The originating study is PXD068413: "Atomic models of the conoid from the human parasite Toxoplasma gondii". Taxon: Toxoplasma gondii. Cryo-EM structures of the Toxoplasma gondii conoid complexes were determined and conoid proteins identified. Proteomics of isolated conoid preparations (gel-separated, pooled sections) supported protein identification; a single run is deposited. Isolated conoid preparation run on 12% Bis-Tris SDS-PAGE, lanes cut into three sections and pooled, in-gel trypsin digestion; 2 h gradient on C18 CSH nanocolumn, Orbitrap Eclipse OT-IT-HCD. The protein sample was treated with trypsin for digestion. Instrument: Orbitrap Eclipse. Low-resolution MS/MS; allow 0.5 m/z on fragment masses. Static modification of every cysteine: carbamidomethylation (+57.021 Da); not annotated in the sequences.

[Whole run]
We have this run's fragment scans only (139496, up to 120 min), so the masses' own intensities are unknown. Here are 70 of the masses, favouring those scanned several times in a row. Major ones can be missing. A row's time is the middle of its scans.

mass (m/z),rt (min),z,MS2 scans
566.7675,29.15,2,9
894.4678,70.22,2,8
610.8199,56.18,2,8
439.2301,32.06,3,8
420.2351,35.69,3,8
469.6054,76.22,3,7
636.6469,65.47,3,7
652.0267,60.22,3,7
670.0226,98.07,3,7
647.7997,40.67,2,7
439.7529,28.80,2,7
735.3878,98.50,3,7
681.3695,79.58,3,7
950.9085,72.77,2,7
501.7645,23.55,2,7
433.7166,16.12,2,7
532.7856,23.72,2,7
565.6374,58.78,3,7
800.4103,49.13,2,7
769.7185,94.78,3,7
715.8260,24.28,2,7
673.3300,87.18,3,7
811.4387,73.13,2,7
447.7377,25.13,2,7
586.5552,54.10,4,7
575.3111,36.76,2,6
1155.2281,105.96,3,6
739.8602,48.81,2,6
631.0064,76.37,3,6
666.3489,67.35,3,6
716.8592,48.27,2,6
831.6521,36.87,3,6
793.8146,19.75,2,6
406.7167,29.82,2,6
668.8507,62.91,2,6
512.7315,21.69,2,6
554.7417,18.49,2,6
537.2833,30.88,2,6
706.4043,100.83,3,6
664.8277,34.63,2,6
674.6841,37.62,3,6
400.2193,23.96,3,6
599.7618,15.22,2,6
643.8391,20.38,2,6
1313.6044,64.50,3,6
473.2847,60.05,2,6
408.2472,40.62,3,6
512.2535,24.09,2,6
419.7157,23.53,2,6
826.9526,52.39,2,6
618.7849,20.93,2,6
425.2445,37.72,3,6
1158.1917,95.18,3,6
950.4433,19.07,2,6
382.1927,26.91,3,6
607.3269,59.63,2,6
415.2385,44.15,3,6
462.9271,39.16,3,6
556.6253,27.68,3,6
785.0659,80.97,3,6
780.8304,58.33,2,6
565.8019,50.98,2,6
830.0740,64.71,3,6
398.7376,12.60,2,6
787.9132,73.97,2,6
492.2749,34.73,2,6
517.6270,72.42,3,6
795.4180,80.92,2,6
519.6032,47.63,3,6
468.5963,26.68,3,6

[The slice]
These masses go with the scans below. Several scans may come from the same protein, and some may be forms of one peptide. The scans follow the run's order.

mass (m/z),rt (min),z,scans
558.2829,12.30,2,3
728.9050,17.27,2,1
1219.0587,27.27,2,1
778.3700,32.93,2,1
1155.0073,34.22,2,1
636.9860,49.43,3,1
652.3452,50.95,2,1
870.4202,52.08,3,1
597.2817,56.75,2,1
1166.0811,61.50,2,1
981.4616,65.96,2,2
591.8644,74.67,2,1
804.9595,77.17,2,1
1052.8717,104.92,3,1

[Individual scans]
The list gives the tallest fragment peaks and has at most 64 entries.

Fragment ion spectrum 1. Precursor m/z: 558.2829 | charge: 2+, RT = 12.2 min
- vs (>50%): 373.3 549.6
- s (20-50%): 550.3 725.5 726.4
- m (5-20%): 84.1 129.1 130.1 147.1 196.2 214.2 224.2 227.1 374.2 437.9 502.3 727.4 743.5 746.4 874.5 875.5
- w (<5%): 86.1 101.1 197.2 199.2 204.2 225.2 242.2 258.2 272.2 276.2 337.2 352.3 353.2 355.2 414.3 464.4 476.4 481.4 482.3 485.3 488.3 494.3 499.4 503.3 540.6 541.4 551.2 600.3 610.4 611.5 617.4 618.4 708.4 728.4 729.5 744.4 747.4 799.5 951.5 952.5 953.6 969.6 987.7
Peak assignments: 147.1: y1 | 276.2: y2 | 373.3: y3 | 488.3: y4 | 617.4: y5 | 746.4: y6 | 874.5: y7 | 437.9: y7²⁺ | 242.2: b2 | 499.4: b4 | 743.5: b6 | 129.1: y1-H2O | 258.2: y2-H2O | 355.2: y3-H2O | 224.2: b2-H2O | 481.4: b4-H2O | 482.3: b4-NH3 | 610.4: b5-H2O | 611.5: b5-NH3 | 725.5: b6-H2O | 726.4: b6-NH3 | 951.5: b8-H2O | 952.5: b8-NH3 | 214.2: a2 | 549.6: precursor-H2O²⁺ | 374.2: y3 iso1 | 618.4: y5 iso1 | 727.4: b6-NH3 iso1 | 744.4: b6 iso1 | 747.4: y6 iso1 | 875.5: y7 iso1 | 953.6: b8-NH3 iso1
Putative IDs:
1. QLKEEDPEK, probability 99%
Source protein: Ribosomal protein RPL5 (RPL5, A0A125YYH8)

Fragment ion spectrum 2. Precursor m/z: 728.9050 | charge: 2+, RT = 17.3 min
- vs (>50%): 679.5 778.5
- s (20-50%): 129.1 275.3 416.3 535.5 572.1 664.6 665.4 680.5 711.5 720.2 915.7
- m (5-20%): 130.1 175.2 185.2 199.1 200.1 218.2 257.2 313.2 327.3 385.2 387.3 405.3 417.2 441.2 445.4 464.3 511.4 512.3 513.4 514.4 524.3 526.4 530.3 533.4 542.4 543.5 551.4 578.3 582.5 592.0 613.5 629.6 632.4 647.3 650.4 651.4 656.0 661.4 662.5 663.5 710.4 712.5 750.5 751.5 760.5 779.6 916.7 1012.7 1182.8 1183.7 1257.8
Peak assignments: 275.3: y2 | 445.4: y4 | 582.5: y5 | 679.5: y6 | 778.5: y7 | 915.7: y8 | 543.5: y10²⁺ | 572.1: y11²⁺ | 1257.8: y12 | 629.6: y12²⁺ | 129.1: b2 | 200.1: b3 | 542.4: b7 | 1012.7: b11 | 535.5: b12²⁺ | 1182.8: b13 | 592.0: b13²⁺ | 524.3: b7-H2O | 514.4: a7 | 651.4: a8 | 750.5: a9 | 656.0: b14²⁺ or y13-H2O²⁺ | 661.4: y6-H2O or b8-H2O | 720.2: precursor-H2O²⁺ | 680.5: y6 iso1 | 779.6: y7 iso1 | 916.7: y8 iso1 | 1183.7: b13 iso1
Putative IDs:
1. GAADGGLHVPHGIKK, probability 99%
Source protein: Ribosomal protein RPL5 (RPL5, A0A125YYH8)

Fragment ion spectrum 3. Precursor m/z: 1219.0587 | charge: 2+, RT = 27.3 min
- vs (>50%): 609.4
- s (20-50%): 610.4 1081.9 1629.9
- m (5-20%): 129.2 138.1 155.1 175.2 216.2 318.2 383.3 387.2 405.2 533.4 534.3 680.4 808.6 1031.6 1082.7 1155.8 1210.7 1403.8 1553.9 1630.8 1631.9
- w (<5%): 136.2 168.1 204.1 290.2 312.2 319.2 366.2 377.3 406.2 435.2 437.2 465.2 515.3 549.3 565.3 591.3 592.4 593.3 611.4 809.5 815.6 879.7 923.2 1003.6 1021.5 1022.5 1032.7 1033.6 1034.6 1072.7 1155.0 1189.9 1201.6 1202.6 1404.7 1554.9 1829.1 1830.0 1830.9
Peak assignments: 175.2: y1 | 312.2: y2 | 383.3: y3 | 609.4: y5 | 1031.6: y9 | 1403.8: y13 | 1629.9: y15 | 815.6: y15²⁺ | 879.7: y16²⁺ | 923.2: y17²⁺ | 1081.9: y20²⁺ | 1155.0: y21²⁺ | 680.4: b6 | 808.6: b7 | 1829.1: b17 | 366.2: y3-NH3 | 591.3: y5-H2O | 592.4: y5-NH3 | 565.3: a5 | 136.2: imm Y | 610.4: y5 iso1 | 809.5: b7 iso1 | 1032.7: y9 iso1 | 1404.7: y13 iso1 | 1630.8: y15 iso1
Putative IDs:
1. KFPGYSKPEGEGEGSYDPEAHR, probability 99%
Source protein: Ribosomal protein RPL5 (RPL5, A0A125YYH8)

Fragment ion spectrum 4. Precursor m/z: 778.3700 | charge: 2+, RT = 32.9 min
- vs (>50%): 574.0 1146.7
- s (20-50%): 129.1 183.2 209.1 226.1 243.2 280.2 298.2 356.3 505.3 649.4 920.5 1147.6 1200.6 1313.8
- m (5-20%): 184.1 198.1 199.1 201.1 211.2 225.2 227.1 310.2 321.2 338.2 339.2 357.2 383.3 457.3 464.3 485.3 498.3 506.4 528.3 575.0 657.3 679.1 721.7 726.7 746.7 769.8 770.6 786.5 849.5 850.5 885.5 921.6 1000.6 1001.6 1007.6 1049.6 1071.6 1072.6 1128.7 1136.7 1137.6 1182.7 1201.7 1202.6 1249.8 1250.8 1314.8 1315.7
Peak assignments: 310.2: y2 | 457.3: y3 | 528.3: y4 | 657.3: y5 | 770.6: y6 | 885.5: y7 | 1000.6: y8 | 1071.6: y9 | 1200.6: y10 | 1313.8: y11 | 721.7: y12²⁺ | 243.2: b2 | 356.3: b3 | 485.3: b4 | 786.5: b7 | 129.1: y1-H2O | 1182.7: y10-H2O | 225.2: b2-H2O | 226.1: b2-NH3 | 338.2: b3-H2O | 357.2: b3 iso1 | 1001.6: y8 iso1 | 1072.6: y9 iso1 | 1201.7: y10 iso1 | 1314.8: y11 iso1
Putative IDs:
1. NKIEADDIEAM(ox)YK, probability 99%
Source protein: Ribosomal protein RPL5 (RPL5, A0A125YYH8)

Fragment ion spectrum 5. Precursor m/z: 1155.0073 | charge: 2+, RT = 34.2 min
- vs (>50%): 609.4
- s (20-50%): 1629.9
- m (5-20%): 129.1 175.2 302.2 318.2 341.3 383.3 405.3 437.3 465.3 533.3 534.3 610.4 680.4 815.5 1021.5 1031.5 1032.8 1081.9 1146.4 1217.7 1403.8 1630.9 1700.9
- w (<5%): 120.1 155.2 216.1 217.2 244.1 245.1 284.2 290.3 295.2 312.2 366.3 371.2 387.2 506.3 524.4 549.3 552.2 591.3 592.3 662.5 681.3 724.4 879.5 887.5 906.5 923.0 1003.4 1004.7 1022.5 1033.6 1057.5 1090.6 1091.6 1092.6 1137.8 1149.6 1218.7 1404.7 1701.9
Compared with scan 3, the neutral mass is about 128.10 Da lighter. Recurring here: scan 3's y3, y5, y9, y13, y15, y15²⁺, y16²⁺ and y17²⁺. Shifted by that mass: scan 3's b6 to 552.2 (b5 here), b7 to 680.4 (b6 here), b17 to 1700.9 (b16 here).
Peak assignments: 175.2: y1 | 312.2: y2 | 383.3: y3 | 609.4: y5 | 724.4: y6 | 887.5: y7 | 1031.5: y9 | 1217.7: y11 | 1403.8: y13 | 1629.9: y15 | 815.5: y15²⁺ | 879.5: y16²⁺ | 923.0: y17²⁺ | 1004.7: y18²⁺ | 245.1: b2 | 302.2: b3 | 465.3: b4 | 552.2: b5 | 680.4: b6 | 906.5: b8 | 1092.6: b10 | 1149.6: b11 | 1700.9: b16 | 295.2: y2-NH3 | 366.3: y3-NH3 | 591.3: y5-H2O | 592.3: y5-NH3 | 284.2: b3-H2O | 662.5: b6-H2O | 217.2: a2 | 437.3: a4 | 524.4: a5 | 1146.4: precursor-H2O²⁺ | 610.4: y5 iso1 | 681.3: b6 iso1 | 1218.7: y11 iso1 | 1630.9: y15 iso1 | 1701.9: b16 iso1
Putative IDs:
1. FPGYSKPEGEGEGSYDPEAHR, probability 99%
Source protein: Ribosomal protein RPL5 (RPL5, A0A125YYH8)

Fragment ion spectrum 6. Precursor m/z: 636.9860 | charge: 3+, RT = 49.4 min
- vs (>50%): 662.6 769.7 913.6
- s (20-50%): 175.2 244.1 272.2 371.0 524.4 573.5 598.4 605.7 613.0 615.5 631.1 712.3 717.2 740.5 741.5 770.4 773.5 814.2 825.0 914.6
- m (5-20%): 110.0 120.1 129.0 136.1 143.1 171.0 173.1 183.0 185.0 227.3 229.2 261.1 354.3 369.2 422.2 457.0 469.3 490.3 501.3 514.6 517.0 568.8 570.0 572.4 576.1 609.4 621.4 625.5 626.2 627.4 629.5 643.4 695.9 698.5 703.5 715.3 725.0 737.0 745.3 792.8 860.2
Peak assignments: 175.2: y1 | 501.3: y4 | 703.5: y6 | 913.6: y8 | 613.0: y11²⁺ | 662.6: y12²⁺ | 712.3: y13²⁺ | 769.7: y14²⁺ | 173.1: b2 | 244.1: b3 | 598.4: y5-H2O | 631.1: precursor-H2O³⁺ | 110.0: imm H | 914.6: y8 iso1
Putative IDs:
1. GDAQDVVSSHPLSDVQVR, probability 99%
Source protein: ABC transporter transmembrane region domain-containing protein (TGME49_305590, A0A125YR82)

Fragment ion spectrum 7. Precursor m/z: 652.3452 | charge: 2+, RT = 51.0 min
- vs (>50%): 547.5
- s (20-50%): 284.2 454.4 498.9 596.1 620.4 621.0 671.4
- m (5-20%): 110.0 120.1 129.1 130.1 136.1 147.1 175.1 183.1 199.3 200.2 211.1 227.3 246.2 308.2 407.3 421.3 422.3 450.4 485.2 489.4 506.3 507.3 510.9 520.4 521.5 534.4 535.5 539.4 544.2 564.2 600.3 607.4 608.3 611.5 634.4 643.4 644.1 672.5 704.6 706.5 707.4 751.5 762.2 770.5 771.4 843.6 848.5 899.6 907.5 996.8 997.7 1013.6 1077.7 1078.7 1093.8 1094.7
Peak assignments: 175.1: y1 | 485.2: y3 | 600.3: y4 | 671.4: y5 | 770.5: y6 | 907.5: y7 | 454.4: y7²⁺ | 510.9: y8²⁺ | 1077.7: y9 | 539.4: y9²⁺ | 596.1: y10²⁺ | 227.3: b2 | 284.2: b3 | 534.4: b5 | 704.6: b7 | 199.3: a2 | 643.4: precursor-H2O²⁺ | 110.0: imm H | 136.1: imm Y | 535.5: b5 iso1 | 672.5: y5 iso1 | 771.4: y6 iso1 | 1078.7: y9 iso1
Putative IDs:
1. ILGLHVADYM(ox)R, probability 99%
Source protein: Ribosomal protein RPL5 (RPL5, A0A125YYH8)

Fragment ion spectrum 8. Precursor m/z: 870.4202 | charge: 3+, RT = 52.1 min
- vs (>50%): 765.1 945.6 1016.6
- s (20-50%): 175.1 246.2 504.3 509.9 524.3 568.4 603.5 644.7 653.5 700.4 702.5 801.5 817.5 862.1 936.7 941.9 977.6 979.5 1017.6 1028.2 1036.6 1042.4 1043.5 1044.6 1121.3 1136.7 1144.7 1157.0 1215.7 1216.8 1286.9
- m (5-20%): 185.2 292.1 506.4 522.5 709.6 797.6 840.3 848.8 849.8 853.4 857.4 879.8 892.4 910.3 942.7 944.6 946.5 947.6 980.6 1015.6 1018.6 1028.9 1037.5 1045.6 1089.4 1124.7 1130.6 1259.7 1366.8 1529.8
Peak assignments: 175.1: y1 | 246.2: y2 | 504.3: y4 | 603.5: y5 | 702.5: y6 | 817.5: y7 | 945.6: y8 | 1016.6: y9 | 1144.7: y10 | 1215.7: y11 | 1286.9: y12 | 1043.5: y21²⁺ | 524.3: b5 | 892.4: b9 | 979.5: b10 | 1036.6: b11 | 568.4: b12²⁺ | 797.6: b17²⁺ | 506.4: b5-H2O | 653.5: b14-H2O²⁺ | 946.5: y8 iso1 | 980.6: b10 iso1 | 1017.6: y9 iso1 | 1037.5: b11 iso1 | 1216.8: y11 iso1
Putative IDs:
1. VHEGTPAEASGVSTAAQAQDVVEEAR, probability 99%
Source protein: ABC transporter transmembrane region domain-containing protein (TGME49_305590, A0A125YR82)

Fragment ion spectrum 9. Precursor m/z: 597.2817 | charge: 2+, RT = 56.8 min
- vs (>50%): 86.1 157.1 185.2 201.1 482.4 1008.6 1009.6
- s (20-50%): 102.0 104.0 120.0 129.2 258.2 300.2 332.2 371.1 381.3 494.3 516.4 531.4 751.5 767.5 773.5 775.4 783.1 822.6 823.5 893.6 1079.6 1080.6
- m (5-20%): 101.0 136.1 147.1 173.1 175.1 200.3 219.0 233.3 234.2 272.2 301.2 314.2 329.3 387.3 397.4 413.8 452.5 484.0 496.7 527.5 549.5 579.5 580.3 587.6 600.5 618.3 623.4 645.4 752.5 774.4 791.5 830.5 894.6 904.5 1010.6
Peak assignments: 219.0: y2 | 549.5: y5 | 1080.6: y10 | 185.2: b2 | 332.2: b3 | 516.4: b5 | 645.4: b6 | 773.5: b7 | 904.5: b8 | 272.2: y3-H2O | 314.2: b3-H2O | 157.1: a2 | 104.0: imm M | 774.4: b7 iso1
Putative IDs:
1. IAM(ox)IAEQMAEA, probability 99%
Source protein: Ribosomal protein RPL5 (RPL5, A0A125YYH8)

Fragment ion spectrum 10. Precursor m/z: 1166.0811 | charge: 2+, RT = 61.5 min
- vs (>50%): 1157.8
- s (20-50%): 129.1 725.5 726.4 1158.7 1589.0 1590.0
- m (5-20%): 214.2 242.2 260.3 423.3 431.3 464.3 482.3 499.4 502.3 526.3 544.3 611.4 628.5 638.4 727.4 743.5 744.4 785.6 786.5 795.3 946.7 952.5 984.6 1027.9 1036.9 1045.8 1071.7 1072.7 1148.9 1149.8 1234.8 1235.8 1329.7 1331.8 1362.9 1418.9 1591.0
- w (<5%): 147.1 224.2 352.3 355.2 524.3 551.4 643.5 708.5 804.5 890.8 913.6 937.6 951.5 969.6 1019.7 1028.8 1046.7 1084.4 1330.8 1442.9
Compared with scan 1, this peptide measures about 1215.60 Da heavier. The peaks in common include scan 1's b2, b4, b6 and y1. Shifted by that mass, divided by the ion's charge: scan 1's y3 to 1589.0 (y13 here), y7²⁺ to 1045.8 (y17²⁺ here).
Peak assignments: 147.1: y1 | 260.3: y2 | 423.3: y3 | 551.4: y4 | 638.4: y5 | 785.6: y6 | 913.6: y7 | 984.6: y8 | 1071.7: y9 | 1234.8: y10 | 1362.9: y11 | 1589.0: y13 | 795.3: y13²⁺ | 1045.8: y17²⁺ | 242.2: b2 | 499.4: b4 | 628.5: b5 | 743.5: b6 | 969.6: b8 | 1418.9: b12 | 129.1: y1-H2O | 224.2: b2-H2O | 352.3: b3-H2O | 482.3: b4-NH3 | 611.4: b5-NH3 | 725.5: b6-H2O | 726.4: b6-NH3 | 951.5: b8-H2O | 952.5: b8-NH3 | 1329.7: b11-H2O | 214.2: a2 | 727.4: b6-NH3 iso1 | 744.4: b6 iso1 | 1072.7: y9 iso1 | 1235.8: y10 iso1 | 1590.0: y13 iso1
Putative IDs:
1. QLKEEDPEKYSAQFSQYIK, probability 99%
Source protein: Ribosomal protein RPL5 (RPL5, A0A125YYH8)

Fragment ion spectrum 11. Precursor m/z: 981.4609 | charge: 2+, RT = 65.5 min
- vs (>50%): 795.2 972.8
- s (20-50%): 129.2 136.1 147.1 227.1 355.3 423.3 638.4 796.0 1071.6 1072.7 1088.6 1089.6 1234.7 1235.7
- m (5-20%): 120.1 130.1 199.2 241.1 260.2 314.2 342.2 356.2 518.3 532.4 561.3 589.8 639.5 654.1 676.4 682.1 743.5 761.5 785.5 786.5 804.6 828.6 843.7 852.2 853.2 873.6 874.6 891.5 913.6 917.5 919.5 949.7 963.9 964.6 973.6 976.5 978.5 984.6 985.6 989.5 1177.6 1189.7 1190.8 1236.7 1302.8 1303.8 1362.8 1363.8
Compared with scan 10, the neutral mass is about 369.24 Da lighter. Recurring here: that scan's y5, y6, y7, y8, y9, y10, y11 and y13²⁺.
Peak assignments: 147.1: y1 | 260.2: y2 | 423.3: y3 | 638.4: y5 | 785.5: y6 | 913.6: y7 | 984.6: y8 | 1071.6: y9 | 1234.7: y10 | 1362.8: y11 | 682.1: y11²⁺ | 795.2: y13²⁺ | 891.5: b7 | 978.5: b8 | 1177.6: b10 | 129.2: y1-H2O | 241.1: b2-H2O | 972.8: precursor-H2O²⁺ | 120.1: imm F | 136.1: imm Y | 985.6: y8 iso1 | 1072.7: y9 iso1 | 1235.7: y10 iso1 | 1363.8: y11 iso1
Putative IDs:
1. EEDPEKYSAQFSQYIK, probability 99%
Source protein: Ribosomal protein RPL5 (RPL5, A0A125YYH8)

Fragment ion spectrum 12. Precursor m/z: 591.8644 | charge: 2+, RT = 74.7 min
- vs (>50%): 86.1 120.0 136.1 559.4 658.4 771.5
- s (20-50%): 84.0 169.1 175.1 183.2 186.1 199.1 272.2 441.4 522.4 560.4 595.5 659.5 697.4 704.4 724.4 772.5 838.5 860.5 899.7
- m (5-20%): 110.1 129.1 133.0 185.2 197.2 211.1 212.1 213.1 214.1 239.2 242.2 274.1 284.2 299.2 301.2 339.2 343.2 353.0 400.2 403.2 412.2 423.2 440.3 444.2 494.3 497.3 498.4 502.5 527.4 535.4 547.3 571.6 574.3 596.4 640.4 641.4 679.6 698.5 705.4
Peak assignments: 175.1: y1 | 274.1: y2 | 403.2: y3 | 502.5: y4 | 559.4: y5 | 658.4: y6 | 771.5: y7 | 899.7: y8 | 535.4: y10²⁺ | 284.2: b3 | 412.2: b4 | 640.4: y6-H2O | 560.4: y5 iso1 | 659.5: y6 iso1 | 772.5: y7 iso1
Putative IDs:
1. LGLQLVGVEVR, probability 99%
Source protein: ABC transporter transmembrane region domain-containing protein (TGME49_305590, A0A125YR82)

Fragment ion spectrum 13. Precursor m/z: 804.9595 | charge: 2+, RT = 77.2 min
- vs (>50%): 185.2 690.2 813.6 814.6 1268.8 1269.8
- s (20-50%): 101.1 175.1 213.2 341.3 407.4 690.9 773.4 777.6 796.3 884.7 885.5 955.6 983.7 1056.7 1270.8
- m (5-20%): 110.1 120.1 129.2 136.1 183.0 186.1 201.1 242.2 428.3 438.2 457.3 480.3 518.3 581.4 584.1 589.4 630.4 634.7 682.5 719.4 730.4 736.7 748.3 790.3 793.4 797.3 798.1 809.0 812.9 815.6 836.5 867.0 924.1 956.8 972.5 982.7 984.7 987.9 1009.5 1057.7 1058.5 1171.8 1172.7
Peak assignments: 175.1: y1 | 813.6: y7 | 407.4: y7²⁺ | 884.7: y8 | 955.6: y9 | 1056.7: y10 | 1171.8: y11 | 1268.8: y12 | 213.2: b2 | 341.3: b3 | 438.2: b4 | 690.2: y13-H2O²⁺ | 185.2: a2 | 796.3: precursor-H2O²⁺ | 120.1: imm F | 885.5: y8 iso1 | 1057.7: y10 iso1 | 1269.8: y12 iso1
Putative IDs:
1. VIQPDTAAPPALIFR, probability 99%
Source protein: ABC transporter transmembrane region domain-containing protein (TGME49_305590, A0A125YR82)

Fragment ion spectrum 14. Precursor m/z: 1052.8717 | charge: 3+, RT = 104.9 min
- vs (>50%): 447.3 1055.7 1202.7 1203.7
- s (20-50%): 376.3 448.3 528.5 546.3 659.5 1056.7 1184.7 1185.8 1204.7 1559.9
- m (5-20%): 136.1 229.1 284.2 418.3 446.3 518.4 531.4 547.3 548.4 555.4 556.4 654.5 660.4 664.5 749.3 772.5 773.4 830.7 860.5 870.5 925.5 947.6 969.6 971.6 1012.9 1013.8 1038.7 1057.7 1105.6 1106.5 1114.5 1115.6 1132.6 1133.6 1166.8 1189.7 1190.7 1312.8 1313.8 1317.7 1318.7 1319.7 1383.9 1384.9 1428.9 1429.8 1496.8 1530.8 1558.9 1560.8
Peak assignments: 418.3: y4 | 531.4: y5 | 659.5: y6 | 772.5: y7 | 1055.7: y9 | 528.5: y9²⁺ | 1184.7: y10 | 1312.8: y11 | 1383.9: y12 | 1012.9: y18²⁺ | 1132.6: b12 | 1038.7: y9-NH3 | 1166.8: y10-H2O | 1114.5: b12-H2O | 229.1: a3 | 773.4: a9 | 749.3: b16²⁺ or y13²⁺ | 830.7: b17²⁺ or y14²⁺ | 1496.8: y13 or b16 | 136.1: imm Y | 660.4: y6 iso1 | 1056.7: y9 iso1 | 1115.6: b12-H2O iso1 | 1185.8: y10 iso1 | 1313.8: y11 iso1 | 1384.9: y12 iso1
Putative IDs:
1. GQAGPSTTTDDTPPIGYIAQEPWLQIGTIK as its M+1 isotope, probability 90%
Source protein: ABC transporter transmembrane region domain-containing protein (TGME49_305590, A0A125YR82)

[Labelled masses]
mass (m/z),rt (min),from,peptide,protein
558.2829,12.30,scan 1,QLKEEDPEK,RPL5
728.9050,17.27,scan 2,GAADGGLHVPHGIKK,RPL5
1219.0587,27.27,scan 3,KFPGYSKPEGEGEGSYDPEAHR,RPL5
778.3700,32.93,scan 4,NKIEADDIEAM(ox)YK,RPL5
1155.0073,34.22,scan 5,FPGYSKPEGEGEGSYDPEAHR,RPL5
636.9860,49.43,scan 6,GDAQDVVSSHPLSDVQVR,ABC transporter transmembrane region domain-containing protein (A0A125YR82)
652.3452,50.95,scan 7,ILGLHVADYM(ox)R,RPL5
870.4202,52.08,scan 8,VHEGTPAEASGVSTAAQAQDVVEEAR,ABC transporter transmembrane region domain-containing protein (A0A125YR82)
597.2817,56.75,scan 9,IAM(ox)IAEQMAEA,RPL5
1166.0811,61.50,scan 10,QLKEEDPEKYSAQFSQYIK,RPL5
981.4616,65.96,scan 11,EEDPEKYSAQFSQYIK,RPL5
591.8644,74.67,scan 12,LGLQLVGVEVR,ABC transporter transmembrane region domain-containing protein (A0A125YR82)
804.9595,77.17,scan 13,VIQPDTAAPPALIFR,ABC transporter transmembrane region domain-containing protein (A0A125YR82)
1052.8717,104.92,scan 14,GQAGPSTTTDDTPPIGYIAQEPWLQIGTIK as its M+1 isotope,ABC transporter transmembrane region domain-containing protein (A0A125YR82)

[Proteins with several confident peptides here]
- Scans 1, 2, 3, 4, 5, 7, 9, 10 and 11: 9 peptides of Ribosomal protein RPL5 (RPL5, A0A125YYH8). These scans cover residues 164-199, 202-244 and 300-310 of its 310 residues.
- Scans 6, 8, 12, 13 and 14: 5 peptides of ABC transporter transmembrane region domain-containing protein (TGME49_305590, A0A125YR82). These scans cover residues 189-203, 657-686, 919-944, 1465-1475 and 1724-1741 of its 1883 residues.